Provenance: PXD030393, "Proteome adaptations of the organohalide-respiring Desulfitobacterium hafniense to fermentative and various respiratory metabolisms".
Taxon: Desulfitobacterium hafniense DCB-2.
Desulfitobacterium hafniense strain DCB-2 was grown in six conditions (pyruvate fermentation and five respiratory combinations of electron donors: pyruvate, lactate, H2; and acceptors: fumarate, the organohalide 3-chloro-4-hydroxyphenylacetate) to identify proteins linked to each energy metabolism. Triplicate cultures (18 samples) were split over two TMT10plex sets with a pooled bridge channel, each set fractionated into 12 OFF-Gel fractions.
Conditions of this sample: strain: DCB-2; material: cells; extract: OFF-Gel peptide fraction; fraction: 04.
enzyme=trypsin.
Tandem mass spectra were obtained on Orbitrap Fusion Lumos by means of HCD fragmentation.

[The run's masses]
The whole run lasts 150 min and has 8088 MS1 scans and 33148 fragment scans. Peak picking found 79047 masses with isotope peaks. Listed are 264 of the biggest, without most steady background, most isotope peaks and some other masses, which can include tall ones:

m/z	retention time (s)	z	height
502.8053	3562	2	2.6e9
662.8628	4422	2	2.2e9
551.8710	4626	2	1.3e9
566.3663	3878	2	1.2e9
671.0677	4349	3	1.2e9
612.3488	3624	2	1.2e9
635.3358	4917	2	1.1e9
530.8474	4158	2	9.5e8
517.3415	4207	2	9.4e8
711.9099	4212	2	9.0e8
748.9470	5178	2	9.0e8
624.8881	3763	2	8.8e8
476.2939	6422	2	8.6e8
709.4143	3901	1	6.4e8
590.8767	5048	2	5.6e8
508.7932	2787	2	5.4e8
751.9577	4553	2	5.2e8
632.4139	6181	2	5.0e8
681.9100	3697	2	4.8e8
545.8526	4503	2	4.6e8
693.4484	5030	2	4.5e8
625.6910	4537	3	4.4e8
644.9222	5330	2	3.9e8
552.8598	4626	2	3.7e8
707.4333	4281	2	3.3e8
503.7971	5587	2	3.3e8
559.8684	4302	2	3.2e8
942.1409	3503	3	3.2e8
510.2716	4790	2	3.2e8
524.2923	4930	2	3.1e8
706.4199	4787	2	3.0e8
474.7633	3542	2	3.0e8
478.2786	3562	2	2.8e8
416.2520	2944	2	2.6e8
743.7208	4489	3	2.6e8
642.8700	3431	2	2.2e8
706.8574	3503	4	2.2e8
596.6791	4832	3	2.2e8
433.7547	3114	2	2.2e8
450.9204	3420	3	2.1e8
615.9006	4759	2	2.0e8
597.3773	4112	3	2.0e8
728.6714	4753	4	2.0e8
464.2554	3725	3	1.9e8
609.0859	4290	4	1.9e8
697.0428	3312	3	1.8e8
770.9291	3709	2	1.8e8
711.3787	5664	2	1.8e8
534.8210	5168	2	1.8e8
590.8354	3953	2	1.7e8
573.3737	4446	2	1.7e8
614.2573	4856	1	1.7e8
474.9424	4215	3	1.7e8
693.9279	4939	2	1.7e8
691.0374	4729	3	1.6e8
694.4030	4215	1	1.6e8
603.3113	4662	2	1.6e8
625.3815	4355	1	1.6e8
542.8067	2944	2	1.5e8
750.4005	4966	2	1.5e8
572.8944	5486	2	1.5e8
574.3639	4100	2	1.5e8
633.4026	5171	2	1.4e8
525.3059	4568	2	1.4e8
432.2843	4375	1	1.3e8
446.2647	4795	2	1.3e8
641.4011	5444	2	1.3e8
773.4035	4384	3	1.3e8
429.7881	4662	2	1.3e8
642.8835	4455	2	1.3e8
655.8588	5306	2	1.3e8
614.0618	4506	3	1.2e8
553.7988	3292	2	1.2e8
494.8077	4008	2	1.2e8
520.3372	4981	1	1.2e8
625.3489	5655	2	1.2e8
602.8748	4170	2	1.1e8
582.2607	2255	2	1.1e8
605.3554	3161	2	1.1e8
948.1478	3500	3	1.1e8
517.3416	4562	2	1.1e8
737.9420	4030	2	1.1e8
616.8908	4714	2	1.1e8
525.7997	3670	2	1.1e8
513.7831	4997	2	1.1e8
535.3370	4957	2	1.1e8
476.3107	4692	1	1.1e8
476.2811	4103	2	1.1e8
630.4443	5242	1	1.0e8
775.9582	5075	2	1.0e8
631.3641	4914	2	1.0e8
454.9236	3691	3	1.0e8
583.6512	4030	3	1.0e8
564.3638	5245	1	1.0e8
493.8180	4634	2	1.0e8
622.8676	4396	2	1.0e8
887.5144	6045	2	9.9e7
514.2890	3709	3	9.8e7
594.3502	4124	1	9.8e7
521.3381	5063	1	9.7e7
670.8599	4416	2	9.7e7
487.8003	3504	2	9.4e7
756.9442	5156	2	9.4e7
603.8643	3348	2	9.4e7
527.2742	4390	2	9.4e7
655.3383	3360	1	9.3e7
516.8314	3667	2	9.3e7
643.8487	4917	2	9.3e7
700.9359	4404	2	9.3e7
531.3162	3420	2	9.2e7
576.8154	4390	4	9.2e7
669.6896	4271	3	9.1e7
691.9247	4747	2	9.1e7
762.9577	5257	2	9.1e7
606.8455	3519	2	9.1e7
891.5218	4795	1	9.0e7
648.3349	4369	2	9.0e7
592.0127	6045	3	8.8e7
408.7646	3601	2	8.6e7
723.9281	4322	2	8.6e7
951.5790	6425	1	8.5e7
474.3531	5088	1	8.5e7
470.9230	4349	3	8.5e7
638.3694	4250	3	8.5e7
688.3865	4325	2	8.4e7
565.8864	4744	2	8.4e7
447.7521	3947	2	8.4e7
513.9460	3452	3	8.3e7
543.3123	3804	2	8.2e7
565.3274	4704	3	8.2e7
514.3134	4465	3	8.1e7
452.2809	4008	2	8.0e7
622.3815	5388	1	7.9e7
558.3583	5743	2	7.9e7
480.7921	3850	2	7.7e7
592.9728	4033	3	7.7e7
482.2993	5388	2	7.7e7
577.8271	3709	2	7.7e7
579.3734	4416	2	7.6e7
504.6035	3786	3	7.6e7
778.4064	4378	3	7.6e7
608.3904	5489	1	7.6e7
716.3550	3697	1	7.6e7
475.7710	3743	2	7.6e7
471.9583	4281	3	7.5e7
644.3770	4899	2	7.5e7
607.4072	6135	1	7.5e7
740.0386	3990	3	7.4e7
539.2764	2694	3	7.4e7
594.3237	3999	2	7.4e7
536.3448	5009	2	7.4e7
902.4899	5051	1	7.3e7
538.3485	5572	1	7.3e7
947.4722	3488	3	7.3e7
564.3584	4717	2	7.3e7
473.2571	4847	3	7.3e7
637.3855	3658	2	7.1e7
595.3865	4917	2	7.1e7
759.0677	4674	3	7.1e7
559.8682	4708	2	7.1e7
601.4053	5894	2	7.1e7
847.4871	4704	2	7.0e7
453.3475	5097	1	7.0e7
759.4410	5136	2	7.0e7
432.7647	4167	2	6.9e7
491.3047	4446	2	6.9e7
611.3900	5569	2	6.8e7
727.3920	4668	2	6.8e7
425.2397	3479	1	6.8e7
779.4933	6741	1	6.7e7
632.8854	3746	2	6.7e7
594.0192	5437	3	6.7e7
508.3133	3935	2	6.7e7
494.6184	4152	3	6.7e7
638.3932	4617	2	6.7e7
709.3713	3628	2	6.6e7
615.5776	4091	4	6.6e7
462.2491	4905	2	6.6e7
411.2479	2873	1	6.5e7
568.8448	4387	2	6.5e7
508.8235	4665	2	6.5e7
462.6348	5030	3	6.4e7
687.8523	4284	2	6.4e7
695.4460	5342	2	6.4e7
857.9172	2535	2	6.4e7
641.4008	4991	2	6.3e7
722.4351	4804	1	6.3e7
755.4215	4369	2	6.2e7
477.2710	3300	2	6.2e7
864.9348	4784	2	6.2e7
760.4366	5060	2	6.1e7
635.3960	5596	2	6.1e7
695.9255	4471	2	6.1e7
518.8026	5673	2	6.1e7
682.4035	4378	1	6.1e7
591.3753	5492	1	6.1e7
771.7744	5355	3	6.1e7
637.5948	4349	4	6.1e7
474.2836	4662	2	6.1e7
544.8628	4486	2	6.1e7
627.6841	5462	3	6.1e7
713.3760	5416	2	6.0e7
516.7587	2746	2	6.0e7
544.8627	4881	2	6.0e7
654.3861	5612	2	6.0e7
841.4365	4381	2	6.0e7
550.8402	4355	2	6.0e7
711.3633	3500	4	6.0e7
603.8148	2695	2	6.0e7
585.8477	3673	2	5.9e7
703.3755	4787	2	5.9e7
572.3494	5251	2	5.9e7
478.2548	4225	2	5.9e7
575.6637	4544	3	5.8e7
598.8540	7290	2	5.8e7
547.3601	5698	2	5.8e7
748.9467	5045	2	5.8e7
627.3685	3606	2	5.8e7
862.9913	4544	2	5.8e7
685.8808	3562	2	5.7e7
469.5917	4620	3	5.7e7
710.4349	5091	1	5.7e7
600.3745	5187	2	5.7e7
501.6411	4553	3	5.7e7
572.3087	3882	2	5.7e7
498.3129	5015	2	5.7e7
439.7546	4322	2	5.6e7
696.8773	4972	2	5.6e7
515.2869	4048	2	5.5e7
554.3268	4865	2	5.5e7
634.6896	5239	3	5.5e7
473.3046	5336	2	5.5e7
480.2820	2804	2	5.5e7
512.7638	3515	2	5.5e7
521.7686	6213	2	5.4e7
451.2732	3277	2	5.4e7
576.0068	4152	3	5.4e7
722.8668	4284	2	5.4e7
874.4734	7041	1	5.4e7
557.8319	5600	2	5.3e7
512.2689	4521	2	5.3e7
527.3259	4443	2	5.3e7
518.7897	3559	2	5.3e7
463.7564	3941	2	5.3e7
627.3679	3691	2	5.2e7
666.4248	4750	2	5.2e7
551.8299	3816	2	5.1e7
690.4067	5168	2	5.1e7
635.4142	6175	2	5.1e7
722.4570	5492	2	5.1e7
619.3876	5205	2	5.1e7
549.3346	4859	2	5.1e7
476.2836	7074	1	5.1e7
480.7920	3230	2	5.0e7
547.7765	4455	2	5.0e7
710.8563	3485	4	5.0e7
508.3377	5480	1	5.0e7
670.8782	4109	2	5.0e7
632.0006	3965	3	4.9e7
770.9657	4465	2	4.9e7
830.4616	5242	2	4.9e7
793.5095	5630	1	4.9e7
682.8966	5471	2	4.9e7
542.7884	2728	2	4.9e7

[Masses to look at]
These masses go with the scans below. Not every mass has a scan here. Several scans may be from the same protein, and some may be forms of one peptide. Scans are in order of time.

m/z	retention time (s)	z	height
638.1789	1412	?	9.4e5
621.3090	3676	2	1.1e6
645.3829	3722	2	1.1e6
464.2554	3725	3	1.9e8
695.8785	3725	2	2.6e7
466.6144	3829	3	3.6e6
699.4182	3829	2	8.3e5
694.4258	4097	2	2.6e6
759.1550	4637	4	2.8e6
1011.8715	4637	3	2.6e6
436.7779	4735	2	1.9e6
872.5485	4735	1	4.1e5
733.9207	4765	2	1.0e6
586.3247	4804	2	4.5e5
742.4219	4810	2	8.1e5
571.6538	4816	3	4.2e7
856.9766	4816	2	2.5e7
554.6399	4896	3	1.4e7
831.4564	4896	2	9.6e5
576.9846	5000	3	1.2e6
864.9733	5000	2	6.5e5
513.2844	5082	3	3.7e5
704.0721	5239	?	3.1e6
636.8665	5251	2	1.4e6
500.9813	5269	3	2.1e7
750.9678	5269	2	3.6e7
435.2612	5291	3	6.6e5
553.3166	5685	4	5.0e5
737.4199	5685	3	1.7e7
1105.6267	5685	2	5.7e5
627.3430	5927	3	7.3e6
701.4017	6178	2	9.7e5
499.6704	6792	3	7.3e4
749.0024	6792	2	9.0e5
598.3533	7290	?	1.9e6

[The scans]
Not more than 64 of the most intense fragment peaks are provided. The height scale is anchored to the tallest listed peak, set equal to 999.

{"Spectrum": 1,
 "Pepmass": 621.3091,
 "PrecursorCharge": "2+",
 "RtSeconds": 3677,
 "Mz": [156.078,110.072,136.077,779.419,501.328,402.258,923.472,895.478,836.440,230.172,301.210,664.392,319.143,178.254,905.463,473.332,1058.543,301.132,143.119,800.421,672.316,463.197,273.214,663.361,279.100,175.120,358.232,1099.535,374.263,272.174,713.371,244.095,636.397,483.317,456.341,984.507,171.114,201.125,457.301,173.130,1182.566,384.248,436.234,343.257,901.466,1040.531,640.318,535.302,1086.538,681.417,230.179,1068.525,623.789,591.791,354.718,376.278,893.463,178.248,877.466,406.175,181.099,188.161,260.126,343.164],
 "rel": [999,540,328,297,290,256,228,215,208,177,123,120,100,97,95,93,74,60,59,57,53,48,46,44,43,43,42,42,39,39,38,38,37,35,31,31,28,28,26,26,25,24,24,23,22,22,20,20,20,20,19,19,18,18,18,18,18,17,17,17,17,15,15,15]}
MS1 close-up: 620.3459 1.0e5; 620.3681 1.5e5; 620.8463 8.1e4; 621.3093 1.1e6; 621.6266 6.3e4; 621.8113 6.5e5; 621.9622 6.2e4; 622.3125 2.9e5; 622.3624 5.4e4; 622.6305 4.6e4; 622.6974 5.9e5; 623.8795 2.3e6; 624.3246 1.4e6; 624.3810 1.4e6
Plausible peptides:
* (+229.16)-ATVYDGSYH 0.99
Interpreted peaks: {"156.078": "y1", "110.072": "immonium H", "136.077": "immonium Y", "779.419": "b5", "501.328": "b3", "402.258": "b2", "923.472": "b7", "895.478": "a7", "836.440": "b6", "230.172": "cleaved tag", "301.210": "b1", "664.392": "b4", "319.143": "y2", "905.463": "b7-H2O", "473.332": "a3", "1058.543": "a8", "301.132": "y2-H2O", "463.197": "y4", "273.214": "a1", "279.100": "int YD", "374.263": "a2", "636.397": "a4", "483.317": "b3-H2O", "201.125": "int TV", "173.130": "int TV-CO", "384.248": "b2-H2O", "1086.538": "b8", "1068.525": "b8-H2O", "406.175": "y3"}

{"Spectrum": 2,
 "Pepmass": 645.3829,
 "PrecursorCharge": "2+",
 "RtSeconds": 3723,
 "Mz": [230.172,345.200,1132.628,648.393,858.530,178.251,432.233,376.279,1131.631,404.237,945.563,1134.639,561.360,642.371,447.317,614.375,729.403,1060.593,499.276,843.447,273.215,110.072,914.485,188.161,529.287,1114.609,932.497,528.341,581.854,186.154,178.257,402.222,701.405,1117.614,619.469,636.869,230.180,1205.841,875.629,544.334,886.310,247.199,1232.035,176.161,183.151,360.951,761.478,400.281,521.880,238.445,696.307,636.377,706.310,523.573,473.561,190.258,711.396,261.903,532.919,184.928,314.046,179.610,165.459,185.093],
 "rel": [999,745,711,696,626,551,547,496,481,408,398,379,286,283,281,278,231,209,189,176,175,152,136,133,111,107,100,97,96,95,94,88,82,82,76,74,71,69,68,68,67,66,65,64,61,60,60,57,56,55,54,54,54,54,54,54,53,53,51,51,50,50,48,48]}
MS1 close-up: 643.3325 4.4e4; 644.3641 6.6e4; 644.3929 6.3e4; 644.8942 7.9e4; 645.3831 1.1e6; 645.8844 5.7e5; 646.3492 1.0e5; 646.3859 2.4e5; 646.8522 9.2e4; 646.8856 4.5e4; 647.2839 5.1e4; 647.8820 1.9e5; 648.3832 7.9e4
Plausible peptides:
* (+229.16)-DSPISNAK(+229.16) 0.99
Interpreted peaks: {"230.172": "cleaved tag", "345.200": "b1", "648.393": "y4", "858.530": "y6", "432.233": "b2", "376.279": "y1", "404.237": "a2", "945.563": "y7", "561.360": "y3", "642.371": "b4", "447.317": "y2", "614.375": "a4", "729.403": "b5", "843.447": "b6", "914.485": "b7", "529.287": "b3", "701.405": "a5", "636.869": "precursor-NH3 2+", "544.334": "y3-NH3", "761.478": "y5", "636.377": "precursor-H2O 2+", "711.396": "b5-H2O", "185.093": "int SP"}

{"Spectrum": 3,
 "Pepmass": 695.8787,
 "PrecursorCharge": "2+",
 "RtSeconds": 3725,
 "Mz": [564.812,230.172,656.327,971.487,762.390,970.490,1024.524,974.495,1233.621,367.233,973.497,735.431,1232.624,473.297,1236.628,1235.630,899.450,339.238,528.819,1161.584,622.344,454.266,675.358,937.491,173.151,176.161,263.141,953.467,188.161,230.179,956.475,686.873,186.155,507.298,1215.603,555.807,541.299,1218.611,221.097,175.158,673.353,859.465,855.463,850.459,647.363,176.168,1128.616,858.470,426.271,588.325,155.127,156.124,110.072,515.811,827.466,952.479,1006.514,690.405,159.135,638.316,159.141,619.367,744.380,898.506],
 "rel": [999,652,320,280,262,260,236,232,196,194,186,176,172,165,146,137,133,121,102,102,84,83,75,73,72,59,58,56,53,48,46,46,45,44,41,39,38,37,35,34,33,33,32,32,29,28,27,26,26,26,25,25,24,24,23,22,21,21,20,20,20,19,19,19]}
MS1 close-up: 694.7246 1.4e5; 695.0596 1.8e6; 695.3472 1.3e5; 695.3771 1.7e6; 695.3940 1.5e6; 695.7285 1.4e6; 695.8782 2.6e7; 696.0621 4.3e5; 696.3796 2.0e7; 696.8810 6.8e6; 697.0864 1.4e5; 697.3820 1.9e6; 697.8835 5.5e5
Plausible peptides:
* (+229.16)-HSSDK(+229.16)DPF 0.99
Interpreted peaks: {"564.812": "b6 2+", "230.172": "cleaved tag", "656.327": "b4", "1024.524": "y7", "367.233": "b1", "735.431": "y4", "339.238": "a1", "454.266": "b2", "675.358": "int SDK(+229.16)D", "937.491": "y6", "263.141": "y2", "686.873": "precursor-H2O 2+", "507.298": "b5 2+", "555.807": "b6-H2O 2+", "541.299": "b3", "850.459": "y5", "647.363": "int SSDK(+229.16)", "1128.616": "b6", "426.271": "a2", "588.325": "int DK(+229.16)D", "110.072": "immonium H", "1006.514": "y7-H2O", "638.316": "b4-H2O"}

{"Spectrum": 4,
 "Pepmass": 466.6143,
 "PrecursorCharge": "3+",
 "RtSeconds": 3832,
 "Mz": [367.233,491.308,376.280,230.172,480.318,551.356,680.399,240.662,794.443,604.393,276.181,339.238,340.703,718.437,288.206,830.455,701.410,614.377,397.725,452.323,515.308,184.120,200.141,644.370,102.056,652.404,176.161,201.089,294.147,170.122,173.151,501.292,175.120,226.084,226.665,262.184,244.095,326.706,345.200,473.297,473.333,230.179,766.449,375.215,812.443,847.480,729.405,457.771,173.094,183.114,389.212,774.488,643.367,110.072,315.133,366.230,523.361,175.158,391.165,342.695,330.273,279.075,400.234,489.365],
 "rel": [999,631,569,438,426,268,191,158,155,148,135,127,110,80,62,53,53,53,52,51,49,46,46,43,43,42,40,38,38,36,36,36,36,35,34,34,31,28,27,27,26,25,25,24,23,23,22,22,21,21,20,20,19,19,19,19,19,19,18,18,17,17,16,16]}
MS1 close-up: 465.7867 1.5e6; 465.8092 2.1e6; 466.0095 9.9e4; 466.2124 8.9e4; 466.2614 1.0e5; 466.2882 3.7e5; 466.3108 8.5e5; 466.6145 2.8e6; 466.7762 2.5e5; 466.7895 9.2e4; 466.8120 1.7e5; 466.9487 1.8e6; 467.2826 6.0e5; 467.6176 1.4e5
Plausible peptides:
* (+229.16)-HLAENLDK(+229.16) 0.99
Interpreted peaks: {"367.233": "b1", "491.308": "y2", "376.280": "y1", "230.172": "cleaved tag", "480.318": "b2", "551.356": "b3", "680.399": "b4", "240.662": "b2 2+", "794.443": "b5", "604.393": "y3", "276.181": "b3 2+", "339.238": "a1", "340.703": "b4 2+", "718.437": "y4", "830.455": "y5-NH3", "701.410": "y4-NH3", "397.725": "b5 2+", "452.323": "a2", "184.120": "b1 2+", "102.056": "immonium E", "652.404": "a4", "201.089": "int AE", "226.084": "int EN-H2O", "244.095": "int EN", "473.297": "y2-H2O", "766.449": "a5", "847.480": "y5", "173.094": "int AE-CO", "389.212": "b5-NH3 2+", "110.072": "immonium H", "315.133": "int AEN", "523.361": "a3"}

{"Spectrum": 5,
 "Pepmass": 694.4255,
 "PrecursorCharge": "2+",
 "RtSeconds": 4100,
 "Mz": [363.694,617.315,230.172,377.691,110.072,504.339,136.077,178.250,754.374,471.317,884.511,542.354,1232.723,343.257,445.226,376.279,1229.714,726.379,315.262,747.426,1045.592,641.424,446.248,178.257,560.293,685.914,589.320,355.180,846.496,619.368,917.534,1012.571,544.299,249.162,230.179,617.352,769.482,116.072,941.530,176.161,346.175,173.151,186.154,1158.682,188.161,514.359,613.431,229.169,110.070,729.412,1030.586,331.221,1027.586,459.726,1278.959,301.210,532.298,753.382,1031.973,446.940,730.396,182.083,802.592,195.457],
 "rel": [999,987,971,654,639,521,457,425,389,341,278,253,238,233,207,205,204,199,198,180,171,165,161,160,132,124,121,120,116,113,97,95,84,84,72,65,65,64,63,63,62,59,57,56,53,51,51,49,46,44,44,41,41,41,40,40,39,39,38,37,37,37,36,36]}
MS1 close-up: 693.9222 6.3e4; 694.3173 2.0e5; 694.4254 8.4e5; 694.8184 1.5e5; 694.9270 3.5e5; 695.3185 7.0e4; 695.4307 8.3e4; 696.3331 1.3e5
Plausible peptides:
* (+229.16)-IQAVQDGAK(+229.16) 0.99
Interpreted peaks: {"230.172": "cleaved tag", "504.339": "y3", "471.317": "b2", "884.511": "b6", "542.354": "b3", "343.257": "b1", "376.279": "y1", "315.262": "a1", "747.426": "y5", "1045.592": "y8", "641.424": "b4", "685.914": "precursor-NH3 2+", "846.496": "y6", "619.368": "y4", "917.534": "y7", "1012.571": "b8", "769.482": "b5", "941.530": "b7", "514.359": "a3", "613.431": "a4", "729.412": "y5-H2O", "1027.586": "y8-H2O", "730.396": "y5-NH3"}

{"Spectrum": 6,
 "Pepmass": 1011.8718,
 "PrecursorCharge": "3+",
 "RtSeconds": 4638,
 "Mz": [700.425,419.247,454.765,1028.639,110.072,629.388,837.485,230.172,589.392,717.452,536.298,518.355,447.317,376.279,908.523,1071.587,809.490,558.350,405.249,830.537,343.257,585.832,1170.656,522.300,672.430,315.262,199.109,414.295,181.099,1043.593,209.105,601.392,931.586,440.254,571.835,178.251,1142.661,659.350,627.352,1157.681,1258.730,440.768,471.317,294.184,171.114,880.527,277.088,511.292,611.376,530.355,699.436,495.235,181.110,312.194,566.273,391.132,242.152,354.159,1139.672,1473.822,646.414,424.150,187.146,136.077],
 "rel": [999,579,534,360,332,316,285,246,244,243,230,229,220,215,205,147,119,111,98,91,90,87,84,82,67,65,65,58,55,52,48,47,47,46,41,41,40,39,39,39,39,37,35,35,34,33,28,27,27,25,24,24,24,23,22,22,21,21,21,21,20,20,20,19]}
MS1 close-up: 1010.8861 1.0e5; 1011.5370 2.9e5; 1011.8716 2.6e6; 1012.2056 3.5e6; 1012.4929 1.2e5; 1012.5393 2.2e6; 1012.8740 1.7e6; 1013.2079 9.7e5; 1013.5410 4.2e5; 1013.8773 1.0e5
Plausible peptides:
* (+229.16)-IAGSAAHAYVM(+15.99)ENGGTTEPTIQAAAK(+229.16) 0.99
Interpreted peaks: {"700.425": "b6", "419.247": "b7 2+", "454.765": "b8 2+", "1028.639": "y8", "110.072": "immonium H", "629.388": "b5", "837.485": "b7", "230.172": "cleaved tag", "589.392": "y4", "717.452": "y5", "536.298": "b9 2+", "518.355": "y3", "447.317": "y2", "376.279": "y1", "908.523": "b8", "1071.587": "b9", "809.490": "a7", "558.350": "b4", "830.537": "y6", "343.257": "b1", "585.832": "b10 2+", "1170.656": "b10", "672.430": "a6", "315.262": "a1", "199.109": "int PT", "414.295": "b2", "181.099": "int PT-H2O", "1043.593": "a9", "209.105": "int AH", "601.392": "a5", "931.586": "y7", "440.254": "int PTIQ", "1142.661": "a10", "659.350": "b11 2+", "1157.681": "y9", "1258.730": "y10", "471.317": "b3", "294.184": "int PTI-H2O", "171.114": "int PT-CO", "880.527": "a8", "277.088": "int M(+15.99)E", "511.292": "int PTIQA", "611.376": "b5-H2O", "530.355": "a4", "181.110": "int AH-CO", "312.194": "int PTI", "391.132": "int M(+15.99)EN", "242.152": "int IQ", "1139.672": "y9-H2O", "1473.822": "y13", "136.077": "immonium Y"}

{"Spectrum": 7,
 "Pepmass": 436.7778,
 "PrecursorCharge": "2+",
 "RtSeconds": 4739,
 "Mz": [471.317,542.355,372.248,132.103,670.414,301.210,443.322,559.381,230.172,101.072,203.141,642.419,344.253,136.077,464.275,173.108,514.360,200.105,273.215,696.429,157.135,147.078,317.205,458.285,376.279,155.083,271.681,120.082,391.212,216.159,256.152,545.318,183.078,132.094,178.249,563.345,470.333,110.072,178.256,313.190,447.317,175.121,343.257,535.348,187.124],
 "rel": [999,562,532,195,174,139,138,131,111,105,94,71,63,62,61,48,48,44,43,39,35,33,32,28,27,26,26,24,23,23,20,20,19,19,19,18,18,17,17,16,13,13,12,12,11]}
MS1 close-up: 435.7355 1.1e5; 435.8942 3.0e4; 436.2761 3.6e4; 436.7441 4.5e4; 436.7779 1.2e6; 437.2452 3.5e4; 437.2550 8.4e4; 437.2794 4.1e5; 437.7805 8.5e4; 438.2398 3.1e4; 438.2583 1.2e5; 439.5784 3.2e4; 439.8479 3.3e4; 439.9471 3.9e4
Plausible peptides:
* (+229.16)-AAVAQAL 0.99
Interpreted peaks: {"471.317": "b3", "542.355": "b4", "372.248": "b2", "132.103": "y1", "670.414": "b5", "301.210": "b1", "443.322": "a3", "230.172": "cleaved tag", "101.072": "immonium Q", "203.141": "y2", "642.419": "a5", "344.253": "a2", "514.360": "a4", "200.105": "int AQ", "273.215": "a1", "313.190": "y3-H2O"}

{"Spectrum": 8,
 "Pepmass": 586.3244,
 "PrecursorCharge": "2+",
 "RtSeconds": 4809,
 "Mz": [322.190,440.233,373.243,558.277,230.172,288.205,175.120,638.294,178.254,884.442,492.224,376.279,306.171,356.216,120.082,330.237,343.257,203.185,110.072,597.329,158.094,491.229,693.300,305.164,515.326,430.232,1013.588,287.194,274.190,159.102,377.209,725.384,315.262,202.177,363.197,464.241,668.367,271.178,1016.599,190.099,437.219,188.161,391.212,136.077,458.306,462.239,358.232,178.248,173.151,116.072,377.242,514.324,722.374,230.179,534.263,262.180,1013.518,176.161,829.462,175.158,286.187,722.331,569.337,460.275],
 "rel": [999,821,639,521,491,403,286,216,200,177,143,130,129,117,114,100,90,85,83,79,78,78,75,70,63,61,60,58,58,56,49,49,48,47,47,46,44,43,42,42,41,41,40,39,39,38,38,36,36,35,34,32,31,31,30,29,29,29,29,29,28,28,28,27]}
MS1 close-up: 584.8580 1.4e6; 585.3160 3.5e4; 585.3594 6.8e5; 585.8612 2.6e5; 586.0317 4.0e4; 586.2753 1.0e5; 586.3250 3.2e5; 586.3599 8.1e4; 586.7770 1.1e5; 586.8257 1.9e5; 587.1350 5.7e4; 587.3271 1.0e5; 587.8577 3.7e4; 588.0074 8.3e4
Plausible peptides:
* (+229.16)-FGYATDLR 0.98
Interpreted peaks: {"230.172": "cleaved tag", "288.205": "y2", "175.120": "y1", "884.442": "b6", "120.082": "immonium F", "597.329": "b3", "158.094": "y1-NH3", "668.367": "b4", "271.178": "y2-NH3", "136.077": "immonium Y", "377.242": "b1", "569.337": "a3"}

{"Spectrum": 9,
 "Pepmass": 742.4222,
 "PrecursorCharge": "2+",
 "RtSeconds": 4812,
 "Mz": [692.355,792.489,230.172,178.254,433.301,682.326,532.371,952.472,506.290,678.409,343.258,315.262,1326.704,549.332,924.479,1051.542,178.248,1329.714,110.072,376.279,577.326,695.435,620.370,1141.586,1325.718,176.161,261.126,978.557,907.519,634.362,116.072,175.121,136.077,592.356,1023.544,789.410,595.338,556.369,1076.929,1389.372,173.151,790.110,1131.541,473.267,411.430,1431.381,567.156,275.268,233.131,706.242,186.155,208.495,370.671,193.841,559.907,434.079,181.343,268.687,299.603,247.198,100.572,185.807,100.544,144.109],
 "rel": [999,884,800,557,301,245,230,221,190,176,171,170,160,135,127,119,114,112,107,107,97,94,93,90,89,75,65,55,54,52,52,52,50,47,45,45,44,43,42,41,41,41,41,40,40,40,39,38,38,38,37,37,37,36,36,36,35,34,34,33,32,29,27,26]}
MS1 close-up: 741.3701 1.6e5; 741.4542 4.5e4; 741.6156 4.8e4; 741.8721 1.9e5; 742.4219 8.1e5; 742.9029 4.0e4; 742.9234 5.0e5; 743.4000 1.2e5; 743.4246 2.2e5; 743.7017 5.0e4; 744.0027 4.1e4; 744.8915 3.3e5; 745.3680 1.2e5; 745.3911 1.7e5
Plausible peptides:
* (+229.16)-IM(+31.99)ADPYVGK(+229.16) 0.90
Interpreted peaks: {"692.355": "b4", "792.489": "y5", "230.172": "cleaved tag", "433.301": "y2", "532.371": "y3", "952.472": "b6", "506.290": "b2", "678.409": "y4-NH3", "343.258": "b1", "315.262": "a1", "549.332": "a3", "924.479": "a6", "1051.542": "b7", "376.279": "y1", "577.326": "b3", "695.435": "y4", "1141.586": "y8", "261.126": "int PY", "978.557": "y7", "907.519": "y6", "136.077": "immonium Y", "1023.544": "a7", "789.410": "b5", "233.131": "int PY-CO"}

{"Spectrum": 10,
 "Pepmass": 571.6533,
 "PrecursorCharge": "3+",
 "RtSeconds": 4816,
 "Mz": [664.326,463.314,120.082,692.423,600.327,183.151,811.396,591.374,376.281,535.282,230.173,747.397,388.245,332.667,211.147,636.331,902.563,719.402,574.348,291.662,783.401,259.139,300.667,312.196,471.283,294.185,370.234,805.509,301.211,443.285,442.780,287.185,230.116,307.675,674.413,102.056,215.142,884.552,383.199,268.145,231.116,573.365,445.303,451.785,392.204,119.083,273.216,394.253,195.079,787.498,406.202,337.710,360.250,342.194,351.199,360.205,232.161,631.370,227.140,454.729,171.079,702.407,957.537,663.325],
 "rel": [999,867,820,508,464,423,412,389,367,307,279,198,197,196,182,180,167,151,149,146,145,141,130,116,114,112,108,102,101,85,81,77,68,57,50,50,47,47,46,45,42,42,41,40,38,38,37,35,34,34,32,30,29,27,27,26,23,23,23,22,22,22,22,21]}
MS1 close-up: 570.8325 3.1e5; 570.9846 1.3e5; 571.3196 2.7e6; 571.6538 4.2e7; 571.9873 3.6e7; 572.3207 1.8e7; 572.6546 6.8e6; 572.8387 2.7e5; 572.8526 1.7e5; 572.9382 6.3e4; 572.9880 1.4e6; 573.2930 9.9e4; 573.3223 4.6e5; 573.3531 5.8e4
Plausible peptides:
* (+229.16)-ASM(+15.99)EFPLTQSK(+229.16) 0.99
Interpreted peaks: {"664.326": "b4", "463.314": "y2", "120.082": "immonium F", "692.423": "y4", "600.327": "b4-CH4SO", "183.151": "int PL-CO", "811.396": "b5", "591.374": "y3", "376.281": "y1", "535.282": "b3", "230.173": "cleaved tag", "747.397": "b5-CH4SO", "388.245": "b2", "211.147": "int PL", "636.331": "a4", "902.563": "y6", "574.348": "y3-NH3", "783.401": "a5", "312.196": "int PLT", "471.283": "b3-CH4SO", "294.185": "int PLT-H2O", "370.234": "b2-H2O", "805.509": "y5", "301.211": "b1", "443.285": "y6-H2O 2+ iso1", "442.780": "y6-H2O 2+", "287.185": "y3-H2O 2+", "230.116": "int TQ", "674.413": "y4-H2O", "102.056": "immonium E", "215.142": "int LT", "884.552": "y6-H2O", "573.365": "y3-H2O", "445.303": "y2-H2O", "451.785": "y6 2+", "273.216": "a1", "394.253": "y5-H2O 2+", "787.498": "y5-H2O", "337.710": "y4-H2O 2+", "360.250": "a2", "232.161": "y2 2+", "957.537": "b7-CH4SO"}

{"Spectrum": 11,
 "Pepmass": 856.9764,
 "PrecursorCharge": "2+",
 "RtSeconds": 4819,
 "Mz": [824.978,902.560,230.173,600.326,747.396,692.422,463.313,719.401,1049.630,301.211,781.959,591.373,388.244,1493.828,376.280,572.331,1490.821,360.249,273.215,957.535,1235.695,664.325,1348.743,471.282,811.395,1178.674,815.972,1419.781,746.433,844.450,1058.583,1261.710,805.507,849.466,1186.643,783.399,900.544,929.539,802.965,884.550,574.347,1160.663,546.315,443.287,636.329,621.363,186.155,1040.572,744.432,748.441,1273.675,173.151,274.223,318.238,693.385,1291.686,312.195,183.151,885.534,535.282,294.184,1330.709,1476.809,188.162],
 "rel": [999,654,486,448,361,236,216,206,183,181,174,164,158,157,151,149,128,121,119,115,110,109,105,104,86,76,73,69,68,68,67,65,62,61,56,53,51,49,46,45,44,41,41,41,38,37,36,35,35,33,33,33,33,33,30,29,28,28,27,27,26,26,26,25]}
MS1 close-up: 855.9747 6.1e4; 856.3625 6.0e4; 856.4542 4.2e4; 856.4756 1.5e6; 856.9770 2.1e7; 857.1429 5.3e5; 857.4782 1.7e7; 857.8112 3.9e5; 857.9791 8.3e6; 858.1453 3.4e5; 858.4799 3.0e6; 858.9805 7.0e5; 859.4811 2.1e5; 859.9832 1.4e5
The same neutral mass as scan 10, in a different charge state and at about the same time. Recurring here: that scan's b4, b5, y1, y2, y3, y4, y5 and y6.
Plausible peptides:
* (+229.16)-ASM(+15.99)EFPLTQSK(+229.16) 0.99
Interpreted peaks: {"824.978": "precursor-CH4SO 2+", "902.560": "y6", "230.173": "cleaved tag", "600.326": "b4-CH4SO", "747.396": "b5-CH4SO", "692.422": "y4", "463.313": "y2", "1049.630": "y7", "301.211": "b1", "591.373": "y3", "388.244": "b2", "376.280": "y1", "360.249": "a2", "273.215": "a1", "957.535": "b7-CH4SO", "664.325": "b4", "1348.743": "y10-CH4SO", "471.282": "b3-CH4SO", "811.395": "b5", "1178.674": "y8", "844.450": "b6-CH4SO", "1058.583": "b8-CH4SO", "1261.710": "y9-CH4SO", "805.507": "y5", "1186.643": "b9-CH4SO", "783.399": "a5", "884.550": "y6-H2O", "574.347": "y3-NH3", "1160.663": "y8-H2O", "636.329": "a4", "1273.675": "b10-CH4SO", "312.195": "int PLT", "885.534": "y6-NH3", "535.282": "b3", "294.184": "int PLT-H2O"}

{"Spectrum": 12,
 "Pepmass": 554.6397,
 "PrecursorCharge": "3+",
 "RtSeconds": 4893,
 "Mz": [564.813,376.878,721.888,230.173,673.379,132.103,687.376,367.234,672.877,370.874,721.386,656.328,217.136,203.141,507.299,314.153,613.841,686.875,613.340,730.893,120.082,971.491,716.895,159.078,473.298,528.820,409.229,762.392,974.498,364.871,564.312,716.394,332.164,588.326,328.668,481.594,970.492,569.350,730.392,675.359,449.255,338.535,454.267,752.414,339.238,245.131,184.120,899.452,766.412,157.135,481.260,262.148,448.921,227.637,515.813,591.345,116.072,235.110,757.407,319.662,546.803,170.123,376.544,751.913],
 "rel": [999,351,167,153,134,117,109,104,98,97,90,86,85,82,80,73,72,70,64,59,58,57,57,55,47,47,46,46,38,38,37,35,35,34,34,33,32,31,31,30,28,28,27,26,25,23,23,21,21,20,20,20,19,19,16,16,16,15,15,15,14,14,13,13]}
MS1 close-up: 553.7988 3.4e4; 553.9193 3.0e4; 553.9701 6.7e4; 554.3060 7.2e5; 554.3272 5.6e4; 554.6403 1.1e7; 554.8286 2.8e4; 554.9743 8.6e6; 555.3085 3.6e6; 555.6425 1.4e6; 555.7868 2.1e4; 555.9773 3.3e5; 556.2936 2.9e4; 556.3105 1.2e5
Relative to scan 3, the neutral mass is about 271.15 Da heavier. Shared peaks include that scan's b1, b2, b4, b5 2+ and b6 2+.
Plausible peptides:
* (+229.16)-HSSDK(+229.16)DPFSAL 0.99
Interpreted peaks: {"564.813": "b6 2+", "230.173": "cleaved tag", "132.103": "y1", "687.376": "b8 2+ iso1", "367.234": "b1", "721.386": "b9-H2O 2+", "656.328": "b4", "217.136": "int PF-CO", "203.141": "y2", "507.299": "b5 2+", "314.153": "int PFS-H2O", "613.841": "b7 2+ iso1", "686.875": "b8 2+", "613.340": "b7 2+", "120.082": "immonium F", "159.078": "int SA", "473.298": "int DK(+229.16)", "332.164": "int PFS", "588.326": "int DK(+229.16)D", "328.668": "b4 2+", "730.392": "b9 2+", "675.359": "int SDK(+229.16)D", "454.267": "b2", "339.238": "a1", "245.131": "int PF", "184.120": "b1 2+", "262.148": "b3-H2O 2+", "227.637": "b2 2+", "235.110": "int FS", "319.662": "b4-H2O 2+"}

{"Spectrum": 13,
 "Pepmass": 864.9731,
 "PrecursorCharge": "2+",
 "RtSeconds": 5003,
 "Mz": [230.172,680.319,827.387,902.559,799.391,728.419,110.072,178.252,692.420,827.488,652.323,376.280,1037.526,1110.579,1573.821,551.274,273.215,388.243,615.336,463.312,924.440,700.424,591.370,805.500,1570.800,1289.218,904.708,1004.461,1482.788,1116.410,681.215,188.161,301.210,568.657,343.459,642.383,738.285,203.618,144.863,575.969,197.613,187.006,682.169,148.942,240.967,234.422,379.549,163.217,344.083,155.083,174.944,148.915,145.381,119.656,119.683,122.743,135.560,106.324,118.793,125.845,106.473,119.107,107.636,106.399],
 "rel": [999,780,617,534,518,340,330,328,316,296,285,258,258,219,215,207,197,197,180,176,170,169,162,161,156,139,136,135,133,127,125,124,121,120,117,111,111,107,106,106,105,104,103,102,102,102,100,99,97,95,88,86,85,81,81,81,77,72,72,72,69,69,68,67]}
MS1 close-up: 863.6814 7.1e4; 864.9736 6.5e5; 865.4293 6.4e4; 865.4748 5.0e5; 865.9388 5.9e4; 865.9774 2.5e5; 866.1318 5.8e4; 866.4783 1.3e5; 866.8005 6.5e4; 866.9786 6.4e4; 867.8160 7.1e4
Against scan 11, the neutral mass is about 15.99 Da heavier. Shared peaks include that scan's b1, b2, y1, y2, y3, y4, y5 and y6. Moved by the same mass: scan 11's b3 to 551.274, b4 to 680.319, b5 to 827.387.
Plausible peptides:
* (+229.16)-ASM(+31.99)EFPLTQSK(+229.16) 0.90
Interpreted peaks: {"230.172": "cleaved tag", "680.319": "b4", "827.387": "b5", "902.559": "y6", "799.391": "a5", "692.420": "y4", "652.323": "a4", "376.280": "y1", "1037.526": "b7", "551.274": "b3", "273.215": "a1", "388.243": "b2", "463.312": "y2", "924.440": "b6", "591.370": "y3", "805.500": "y5", "301.210": "b1"}

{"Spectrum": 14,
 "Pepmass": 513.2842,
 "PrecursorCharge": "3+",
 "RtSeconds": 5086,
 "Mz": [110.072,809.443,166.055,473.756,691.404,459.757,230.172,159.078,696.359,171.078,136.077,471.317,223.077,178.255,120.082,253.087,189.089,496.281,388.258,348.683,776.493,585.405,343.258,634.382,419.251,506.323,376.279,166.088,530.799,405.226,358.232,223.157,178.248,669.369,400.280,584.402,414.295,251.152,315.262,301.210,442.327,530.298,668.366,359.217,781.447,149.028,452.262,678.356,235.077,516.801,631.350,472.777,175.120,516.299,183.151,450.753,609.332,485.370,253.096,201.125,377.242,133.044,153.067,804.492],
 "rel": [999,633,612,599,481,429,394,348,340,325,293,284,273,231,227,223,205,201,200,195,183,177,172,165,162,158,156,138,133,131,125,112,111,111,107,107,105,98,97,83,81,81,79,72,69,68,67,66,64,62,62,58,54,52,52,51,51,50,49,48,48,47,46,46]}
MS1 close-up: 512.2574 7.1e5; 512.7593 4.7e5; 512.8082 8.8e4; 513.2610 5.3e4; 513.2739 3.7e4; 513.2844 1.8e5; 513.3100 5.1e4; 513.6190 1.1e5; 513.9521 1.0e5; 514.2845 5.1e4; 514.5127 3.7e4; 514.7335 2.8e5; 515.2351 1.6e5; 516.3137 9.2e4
Plausible peptides:
* (+229.16)-EHAELHLLLSM(+15.99) 0.99
Interpreted peaks: {"110.072": "immonium H", "809.443": "b5", "166.055": "y1", "473.756": "b6 2+", "230.172": "cleaved tag", "696.359": "b4", "253.087": "y2", "189.089": "y2-CH4SO", "496.281": "b2", "348.683": "b4 2+", "634.382": "b9-H2O 2+", "405.226": "b5 2+", "530.298": "b7 2+", "668.366": "a4", "359.217": "b1", "781.447": "a5", "235.077": "y2-H2O"}

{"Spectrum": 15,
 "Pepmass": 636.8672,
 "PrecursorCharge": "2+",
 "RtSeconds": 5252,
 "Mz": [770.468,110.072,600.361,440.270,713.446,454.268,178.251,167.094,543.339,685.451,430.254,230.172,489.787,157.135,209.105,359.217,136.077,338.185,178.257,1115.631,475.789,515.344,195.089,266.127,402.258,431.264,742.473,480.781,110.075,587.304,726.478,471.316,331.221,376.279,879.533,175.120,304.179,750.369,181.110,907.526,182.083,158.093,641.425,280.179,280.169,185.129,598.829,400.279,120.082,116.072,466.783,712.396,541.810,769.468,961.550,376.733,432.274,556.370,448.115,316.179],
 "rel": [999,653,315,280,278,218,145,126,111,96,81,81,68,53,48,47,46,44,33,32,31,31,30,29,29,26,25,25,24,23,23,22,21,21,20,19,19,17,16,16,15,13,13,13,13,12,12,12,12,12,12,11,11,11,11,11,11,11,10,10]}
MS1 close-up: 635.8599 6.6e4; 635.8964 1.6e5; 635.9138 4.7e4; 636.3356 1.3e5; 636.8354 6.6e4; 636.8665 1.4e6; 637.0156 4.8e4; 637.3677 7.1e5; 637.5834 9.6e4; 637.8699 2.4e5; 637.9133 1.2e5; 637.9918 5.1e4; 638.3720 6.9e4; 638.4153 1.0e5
Plausible peptides:
* (+229.16)-EALGLGHAIY 0.99
Interpreted peaks: {"770.468": "b6", "110.072": "immonium H", "600.361": "b4", "713.446": "b5", "454.268": "b7 2+", "167.094": "int GH-CO", "543.339": "b3", "685.451": "a5", "430.254": "b2", "230.172": "cleaved tag", "489.787": "b8 2+", "157.135": "int AL-CO", "209.105": "int HA", "359.217": "b1", "136.077": "immonium Y", "515.344": "a3", "195.089": "int GH", "266.127": "int GHA", "402.258": "a2", "742.473": "a6", "480.781": "b8-H2O 2+", "331.221": "a1", "879.533": "a7", "181.110": "int HA-CO", "907.526": "b7", "182.083": "y1", "185.129": "int AL"}

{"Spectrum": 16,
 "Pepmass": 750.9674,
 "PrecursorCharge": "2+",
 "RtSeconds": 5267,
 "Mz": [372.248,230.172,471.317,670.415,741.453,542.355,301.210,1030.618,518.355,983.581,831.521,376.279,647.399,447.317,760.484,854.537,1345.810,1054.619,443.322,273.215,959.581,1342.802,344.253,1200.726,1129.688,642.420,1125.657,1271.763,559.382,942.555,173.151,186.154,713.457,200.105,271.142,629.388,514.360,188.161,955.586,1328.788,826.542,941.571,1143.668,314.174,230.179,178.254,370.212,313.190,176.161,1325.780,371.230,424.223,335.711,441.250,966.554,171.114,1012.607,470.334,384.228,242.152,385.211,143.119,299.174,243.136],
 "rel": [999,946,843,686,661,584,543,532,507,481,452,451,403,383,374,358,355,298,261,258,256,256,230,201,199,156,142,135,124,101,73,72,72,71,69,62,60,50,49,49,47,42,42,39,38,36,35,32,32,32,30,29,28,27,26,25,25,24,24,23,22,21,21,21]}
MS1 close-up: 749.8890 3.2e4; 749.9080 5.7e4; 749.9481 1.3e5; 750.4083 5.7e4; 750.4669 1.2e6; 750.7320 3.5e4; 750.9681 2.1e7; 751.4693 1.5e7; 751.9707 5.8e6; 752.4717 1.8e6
Relative to scan 7, this peptide measures about 628.38 Da heavier. The peaks in common include that scan's b1, b2, b3, b4 and b5. Moved by the same mass: that scan's y1 to 760.484 (y5 here), y2 to 831.521 (y6 here).
Plausible peptides:
* (+229.16)-AAVAQALEAAK(+229.16) 0.99
Interpreted peaks: {"372.248": "b2", "230.172": "cleaved tag", "471.317": "b3", "670.415": "b5", "741.453": "b6", "542.355": "b4", "301.210": "b1", "1030.618": "y8", "518.355": "y3", "983.581": "b8", "831.521": "y6", "376.279": "y1", "647.399": "y4", "447.317": "y2", "760.484": "y5", "854.537": "b7", "1054.619": "b9", "443.322": "a3", "273.215": "a1", "959.581": "y7", "344.253": "a2", "1200.726": "y10", "1129.688": "y9", "642.420": "a5", "1125.657": "b10", "942.555": "y7-NH3", "713.457": "a6", "200.105": "int AQ", "271.142": "int AQA", "629.388": "y4-H2O", "514.360": "a4", "955.586": "a8", "826.542": "a7", "941.571": "y7-H2O", "314.174": "int ALE", "370.212": "int AVAQ", "313.190": "int QAL", "966.554": "b8-NH3", "171.114": "int AV", "1012.607": "y8-H2O", "384.228": "int AQAL", "242.152": "int AVA", "385.211": "int ALEA", "143.119": "int AV-CO", "299.174": "int VAQ", "243.136": "int LE"}

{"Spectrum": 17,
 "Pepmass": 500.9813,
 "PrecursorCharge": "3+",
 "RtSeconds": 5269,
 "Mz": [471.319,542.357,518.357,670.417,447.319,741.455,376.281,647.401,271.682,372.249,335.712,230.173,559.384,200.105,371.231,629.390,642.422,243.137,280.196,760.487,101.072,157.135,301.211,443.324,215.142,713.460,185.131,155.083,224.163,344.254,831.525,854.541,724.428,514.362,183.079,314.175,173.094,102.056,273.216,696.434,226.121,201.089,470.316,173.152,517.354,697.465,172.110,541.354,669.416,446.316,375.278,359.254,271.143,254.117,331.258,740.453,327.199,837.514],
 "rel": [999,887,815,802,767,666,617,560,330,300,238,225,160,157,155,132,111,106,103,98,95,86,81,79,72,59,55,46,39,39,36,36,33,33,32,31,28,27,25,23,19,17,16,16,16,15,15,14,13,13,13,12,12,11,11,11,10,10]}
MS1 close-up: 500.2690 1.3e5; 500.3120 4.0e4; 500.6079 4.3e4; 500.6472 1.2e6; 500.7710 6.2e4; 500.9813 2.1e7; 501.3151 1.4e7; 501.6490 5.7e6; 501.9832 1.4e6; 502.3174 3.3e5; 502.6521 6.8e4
The same neutral mass as scan 16, in a different charge state and at about the same time. The peaks in common include scan 16's b6, b7, y1, y2, y3, y4, y5 and y6.
Plausible peptides:
* (+229.16)-AAVAQALEAAK(+229.16) 0.99
Interpreted peaks: {"471.319": "b3", "542.357": "b4", "518.357": "y3", "670.417": "b5", "447.319": "y2", "741.455": "b6", "376.281": "y1", "647.401": "y4", "372.249": "b2", "230.173": "cleaved tag", "200.105": "int AQ", "629.390": "y4-H2O", "642.422": "a5", "243.137": "int LE", "760.487": "y5", "101.072": "immonium Q", "157.135": "int AL-CO", "301.211": "b1", "443.324": "a3", "215.142": "int LE-CO", "713.460": "a6", "185.131": "int AL", "224.163": "y2 2+", "344.254": "a2", "831.525": "y6", "854.541": "b7", "724.428": "b6-NH3", "514.362": "a4", "183.079": "int EA-H2O", "314.175": "int ALE", "173.094": "int EA-CO", "102.056": "immonium E", "273.216": "a1", "201.089": "int EA", "172.110": "int AQ-CO", "359.254": "y1-NH3", "271.143": "int AQA", "837.514": "b7-NH3"}

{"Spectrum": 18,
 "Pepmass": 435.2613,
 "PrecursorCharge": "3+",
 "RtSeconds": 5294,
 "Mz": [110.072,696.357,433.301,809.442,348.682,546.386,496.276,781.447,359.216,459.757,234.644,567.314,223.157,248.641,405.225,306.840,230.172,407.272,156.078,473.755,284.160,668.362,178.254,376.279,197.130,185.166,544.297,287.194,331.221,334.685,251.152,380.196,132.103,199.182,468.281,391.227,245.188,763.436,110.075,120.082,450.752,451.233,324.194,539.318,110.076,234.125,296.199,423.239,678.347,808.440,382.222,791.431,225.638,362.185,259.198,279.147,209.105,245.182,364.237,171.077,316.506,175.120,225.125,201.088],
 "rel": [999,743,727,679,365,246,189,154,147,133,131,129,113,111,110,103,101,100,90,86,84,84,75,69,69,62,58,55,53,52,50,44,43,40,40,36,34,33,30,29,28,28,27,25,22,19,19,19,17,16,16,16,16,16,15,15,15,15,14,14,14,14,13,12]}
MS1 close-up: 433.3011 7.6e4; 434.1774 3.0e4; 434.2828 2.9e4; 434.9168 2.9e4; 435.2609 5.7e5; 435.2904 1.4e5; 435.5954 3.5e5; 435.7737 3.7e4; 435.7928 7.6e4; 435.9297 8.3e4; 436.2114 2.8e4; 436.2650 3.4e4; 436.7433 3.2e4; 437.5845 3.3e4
Compared with scan 14, the neutral mass is about 234.07 Da lighter. The peaks in common include scan 14's b1, b2, b4, b4 2+, b5, b5 2+ and b6 2+.
Plausible peptides:
* (+229.16)-EHAELHLLL 0.99
Interpreted peaks: {"110.072": "immonium H", "696.357": "b4", "809.442": "b5", "348.682": "b4 2+", "496.276": "b2", "781.447": "a5", "359.216": "b1", "567.314": "b3", "223.157": "int LH-CO", "248.641": "b2 2+", "405.225": "b5 2+", "230.172": "cleaved tag", "473.755": "b6 2+", "284.160": "b3 2+", "668.362": "a4", "331.221": "a1", "251.152": "int LH", "380.196": "int ELH", "132.103": "y1", "468.281": "a2", "245.188": "y2", "451.233": "int HAEL", "539.318": "a3", "678.347": "b4-H2O", "791.431": "b5-H2O", "362.185": "int ELH-H2O", "209.105": "int HA", "364.237": "int LHL", "201.088": "int AE"}

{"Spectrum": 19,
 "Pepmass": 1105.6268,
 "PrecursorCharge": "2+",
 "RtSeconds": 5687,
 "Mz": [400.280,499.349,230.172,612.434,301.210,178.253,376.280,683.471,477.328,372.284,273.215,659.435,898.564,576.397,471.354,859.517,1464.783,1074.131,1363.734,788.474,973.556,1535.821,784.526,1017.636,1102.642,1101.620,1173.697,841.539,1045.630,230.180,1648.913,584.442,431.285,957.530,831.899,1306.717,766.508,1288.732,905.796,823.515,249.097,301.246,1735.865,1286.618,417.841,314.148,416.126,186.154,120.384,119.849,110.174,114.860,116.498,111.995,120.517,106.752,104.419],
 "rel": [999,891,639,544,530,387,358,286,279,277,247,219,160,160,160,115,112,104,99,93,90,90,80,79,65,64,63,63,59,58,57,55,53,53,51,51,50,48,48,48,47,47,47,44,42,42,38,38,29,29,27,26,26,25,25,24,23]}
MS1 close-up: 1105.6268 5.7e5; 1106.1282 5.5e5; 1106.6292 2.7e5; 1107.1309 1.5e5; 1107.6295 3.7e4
Plausible peptides:
* (+229.16)-AVVLATGGFGANAEM(+15.99)VTK(+229.16) 0.99
Interpreted peaks: {"400.280": "b2", "499.349": "b3", "230.172": "cleaved tag", "612.434": "b4", "301.210": "b1", "376.280": "y1", "683.471": "b5", "477.328": "y2", "372.284": "a2", "273.215": "a1", "659.435": "y4-CH4SO", "898.564": "b8", "576.397": "y3", "471.354": "a3", "859.517": "y6-CH4SO", "788.474": "y5-CH4SO", "973.556": "y7-CH4SO", "784.526": "b6", "1017.636": "a9", "1101.620": "y9-CH4SO", "1173.697": "b11", "841.539": "b7", "1045.630": "b9", "584.442": "a4", "766.508": "b6-H2O", "314.148": "int GANA"}

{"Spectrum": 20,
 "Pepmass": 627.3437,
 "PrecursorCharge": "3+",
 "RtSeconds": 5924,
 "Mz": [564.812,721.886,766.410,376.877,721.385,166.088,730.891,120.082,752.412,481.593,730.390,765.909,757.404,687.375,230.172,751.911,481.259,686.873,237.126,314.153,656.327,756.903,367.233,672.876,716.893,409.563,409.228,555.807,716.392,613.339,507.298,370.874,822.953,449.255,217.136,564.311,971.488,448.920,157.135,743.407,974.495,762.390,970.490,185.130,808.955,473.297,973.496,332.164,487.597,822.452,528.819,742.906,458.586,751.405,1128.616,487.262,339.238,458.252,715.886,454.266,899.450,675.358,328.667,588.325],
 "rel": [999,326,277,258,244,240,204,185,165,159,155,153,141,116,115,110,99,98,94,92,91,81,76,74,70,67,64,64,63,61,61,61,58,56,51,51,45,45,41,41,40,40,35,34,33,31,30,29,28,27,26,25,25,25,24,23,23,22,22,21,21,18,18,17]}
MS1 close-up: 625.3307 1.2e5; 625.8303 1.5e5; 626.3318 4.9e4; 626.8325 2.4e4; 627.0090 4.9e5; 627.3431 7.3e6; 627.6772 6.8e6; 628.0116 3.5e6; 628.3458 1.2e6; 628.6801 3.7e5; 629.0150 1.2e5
Against scan 12, the neutral mass is about 218.11 Da heavier. The peaks in common include that scan's b2, b4, b4 2+, b5 2+, b6 2+, b7 2+, b8 2+ and b9 2+.
Plausible peptides:
* (+229.16)-HSSDK(+229.16)DPFSALAF 0.99
Interpreted peaks: {"564.812": "b6 2+", "721.886": "b9-H2O 2+ iso1", "766.410": "b10 2+ iso1", "721.385": "b9-H2O 2+", "166.088": "y1", "730.891": "b9 2+ iso1", "120.082": "immonium F", "752.412": "y7", "730.390": "b9 2+", "765.909": "b10 2+", "757.404": "y12 2+", "687.375": "b8 2+ iso1", "230.172": "cleaved tag", "686.873": "b8 2+", "237.126": "y2", "314.153": "int PFS-H2O", "656.327": "b4", "756.903": "b10-H2O 2+", "367.233": "b1", "555.807": "b6-H2O 2+", "613.339": "b7 2+", "507.298": "b5 2+", "157.135": "int AL-CO", "185.130": "int AL", "473.297": "int DK(+229.16)", "332.164": "int PFS", "822.452": "b11 2+", "1128.616": "b6", "339.238": "a1", "454.266": "b2", "675.358": "int SDK(+229.16)D", "328.667": "b4 2+", "588.325": "int DK(+229.16)D"}

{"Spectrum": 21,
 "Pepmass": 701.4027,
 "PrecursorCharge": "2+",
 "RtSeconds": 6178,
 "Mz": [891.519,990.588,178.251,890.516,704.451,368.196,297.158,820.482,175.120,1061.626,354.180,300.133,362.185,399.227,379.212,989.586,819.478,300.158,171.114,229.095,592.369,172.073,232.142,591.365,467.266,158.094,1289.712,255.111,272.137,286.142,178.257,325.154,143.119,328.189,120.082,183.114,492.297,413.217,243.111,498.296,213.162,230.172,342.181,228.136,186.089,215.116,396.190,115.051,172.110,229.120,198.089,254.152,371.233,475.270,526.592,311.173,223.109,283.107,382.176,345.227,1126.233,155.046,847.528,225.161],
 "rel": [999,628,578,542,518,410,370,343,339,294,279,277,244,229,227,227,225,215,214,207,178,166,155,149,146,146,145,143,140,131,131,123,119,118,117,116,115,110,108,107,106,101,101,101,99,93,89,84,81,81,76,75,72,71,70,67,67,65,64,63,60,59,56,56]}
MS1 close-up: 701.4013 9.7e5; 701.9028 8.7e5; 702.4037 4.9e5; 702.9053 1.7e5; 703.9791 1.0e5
Plausible peptides:
* LGGNAVADIVIFGR 0.99
Interpreted peaks: {"890.516": "y8", "704.451": "y6", "175.120": "y1", "300.133": "int GGNA", "362.185": "y3-NH3", "399.227": "int VADI", "379.212": "y3", "989.586": "y9", "819.478": "y7", "300.158": "int ADI", "171.114": "b2", "229.095": "int GGN", "232.142": "y2", "591.365": "y5", "158.094": "y1-NH3", "286.142": "int VAD", "325.154": "b4-NH3", "143.119": "a2", "328.189": "int DIV", "120.082": "immonium F", "492.297": "y4", "413.217": "b5", "243.111": "int GNA", "342.181": "b4", "228.136": "b3", "215.116": "y2-NH3", "396.190": "b5-NH3", "475.270": "y4-NH3"}

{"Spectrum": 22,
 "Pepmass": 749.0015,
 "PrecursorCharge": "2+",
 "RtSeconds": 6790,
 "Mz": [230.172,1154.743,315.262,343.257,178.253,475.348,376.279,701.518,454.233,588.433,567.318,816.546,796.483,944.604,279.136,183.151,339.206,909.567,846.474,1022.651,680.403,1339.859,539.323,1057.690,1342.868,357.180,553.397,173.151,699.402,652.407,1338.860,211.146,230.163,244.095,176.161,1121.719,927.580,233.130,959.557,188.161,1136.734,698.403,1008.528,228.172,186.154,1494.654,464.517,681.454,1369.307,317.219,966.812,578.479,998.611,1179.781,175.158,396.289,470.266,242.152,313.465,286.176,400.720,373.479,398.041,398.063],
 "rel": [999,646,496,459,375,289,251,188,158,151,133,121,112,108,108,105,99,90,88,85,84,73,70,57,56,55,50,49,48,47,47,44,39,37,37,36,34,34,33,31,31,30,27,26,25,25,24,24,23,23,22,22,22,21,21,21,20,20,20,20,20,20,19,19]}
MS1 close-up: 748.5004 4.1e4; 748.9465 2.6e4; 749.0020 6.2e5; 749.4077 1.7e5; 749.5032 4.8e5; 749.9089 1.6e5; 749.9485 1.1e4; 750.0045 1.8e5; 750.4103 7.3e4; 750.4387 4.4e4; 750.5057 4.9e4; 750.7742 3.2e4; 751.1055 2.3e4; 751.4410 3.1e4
Plausible peptides:
* (+229.16)-IPLQDLIVK(+229.16) 0.99
Interpreted peaks: {"230.172": "cleaved tag", "1154.743": "y8", "315.262": "a1", "343.257": "b1", "475.348": "y2", "376.279": "y1", "701.518": "y4", "454.233": "int PLQD", "588.433": "y3", "567.318": "int PLQDL", "816.546": "y5", "796.483": "b5", "944.604": "y6", "183.151": "int PL-CO", "339.206": "int PLQ", "909.567": "b6", "1022.651": "b7", "680.403": "int PLQDLI", "1057.690": "y7", "357.180": "int LQD", "553.397": "b3", "211.146": "int PL", "244.095": "int QD", "1121.719": "b8", "927.580": "y6-NH3", "1136.734": "y8-H2O", "681.454": "b4", "470.266": "int LQDL", "242.152": "int LQ"}

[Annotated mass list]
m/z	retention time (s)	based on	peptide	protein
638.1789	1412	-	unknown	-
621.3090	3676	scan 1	(+229.16)-ATVYDGSYH	fusA
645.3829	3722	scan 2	(+229.16)-DSPISNAK(+229.16)	Peptidase M29 aminopeptidase II (B8FYK2)
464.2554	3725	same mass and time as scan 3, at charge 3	(+229.16)-HSSDK(+229.16)DPF	fusA
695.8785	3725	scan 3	(+229.16)-HSSDK(+229.16)DPF	fusA
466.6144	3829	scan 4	(+229.16)-HLAENLDK(+229.16)	Tryptophan--tRNA ligase (B8FPL2)
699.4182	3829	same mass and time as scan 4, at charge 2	(+229.16)-HLAENLDK(+229.16)	Tryptophan--tRNA ligase (B8FPL2)
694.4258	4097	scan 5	(+229.16)-IQAVQDGAK(+229.16)	Urocanate reductase (B8FUP4)
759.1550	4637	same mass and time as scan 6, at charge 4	(+229.16)-IAGSAAHAYVM(+15.99)ENGGTTEPTIQAAAK(+229.16)	Urocanate reductase (B8FUP4)
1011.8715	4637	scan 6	(+229.16)-IAGSAAHAYVM(+15.99)ENGGTTEPTIQAAAK(+229.16)	Urocanate reductase (B8FUP4)
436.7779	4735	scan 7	(+229.16)-AAVAQAL	Urocanate reductase (B8FUP4)
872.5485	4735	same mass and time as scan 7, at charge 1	(+229.16)-AAVAQAL	Urocanate reductase (B8FUP4)
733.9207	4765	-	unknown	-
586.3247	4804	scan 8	(+229.16)-FGYATDLR	fusA
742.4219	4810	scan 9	(+229.16)-IM(+31.99)ADPYVGK(+229.16)	fusA
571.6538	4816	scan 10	(+229.16)-ASM(+15.99)EFPLTQSK(+229.16)	Urocanate reductase (B8FUP4)
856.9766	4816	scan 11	(+229.16)-ASM(+15.99)EFPLTQSK(+229.16)	Urocanate reductase (B8FUP4)
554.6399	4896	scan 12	(+229.16)-HSSDK(+229.16)DPFSAL	fusA
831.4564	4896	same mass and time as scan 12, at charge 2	(+229.16)-HSSDK(+229.16)DPFSAL	fusA
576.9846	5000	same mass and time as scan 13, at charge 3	(+229.16)-ASM(+31.99)EFPLTQSK(+229.16)	Urocanate reductase (B8FUP4)
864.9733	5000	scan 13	(+229.16)-ASM(+31.99)EFPLTQSK(+229.16)	Urocanate reductase (B8FUP4)
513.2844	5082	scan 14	(+229.16)-EHAELHLLLSM(+15.99)	Tryptophan--tRNA ligase (B8FPL2)
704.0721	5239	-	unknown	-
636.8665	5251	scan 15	(+229.16)-EALGLGHAIY	UTP--glucose-1-phosphate uridylyltransferase (B8FWL7)
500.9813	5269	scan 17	(+229.16)-AAVAQALEAAK(+229.16)	Urocanate reductase (B8FUP4)
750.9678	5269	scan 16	(+229.16)-AAVAQALEAAK(+229.16)	Urocanate reductase (B8FUP4)
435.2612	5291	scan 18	(+229.16)-EHAELHLLL	Tryptophan--tRNA ligase (B8FPL2)
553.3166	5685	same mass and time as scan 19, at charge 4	(+229.16)-AVVLATGGFGANAEM(+15.99)VTK(+229.16)	Urocanate reductase (B8FUP4)
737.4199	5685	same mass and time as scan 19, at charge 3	(+229.16)-AVVLATGGFGANAEM(+15.99)VTK(+229.16)	Urocanate reductase (B8FUP4)
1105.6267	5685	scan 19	(+229.16)-AVVLATGGFGANAEM(+15.99)VTK(+229.16)	Urocanate reductase (B8FUP4)
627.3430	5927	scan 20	(+229.16)-HSSDK(+229.16)DPFSALAF	fusA
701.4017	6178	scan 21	LGGNAVADIVIFGR	Urocanate reductase (B8FUP4)
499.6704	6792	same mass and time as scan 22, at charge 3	(+229.16)-IPLQDLIVK(+229.16)	Iron-sulfur cluster binding protein (B8G1M6)
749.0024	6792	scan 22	(+229.16)-IPLQDLIVK(+229.16)	Iron-sulfur cluster binding protein (B8G1M6)
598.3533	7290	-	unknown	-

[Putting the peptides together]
- Scans 1, 3, 8, 9, 12 and 20: 6 peptides of Elongation factor G (fusA, B8G1W3). These scans cover residues 301-313, 315-323, 563-571 and 651-658 of its 692 residues.
- Scans 4, 14 and 18: 3 peptides of Tryptophan--tRNA ligase (Dhaf_3426, B8FPL2). These scans cover residues 86-96 and 272-279 of its 326 residues.
- Scans 5, 6, 7, 10, 11, 13, 16, 17, 19 and 21: 7 peptides of Urocanate reductase (Dhaf_4309, B8FUP4). These scans cover residues 59-67, 224-241, 399-409, 461-500 and 588-598 of its 598 residues.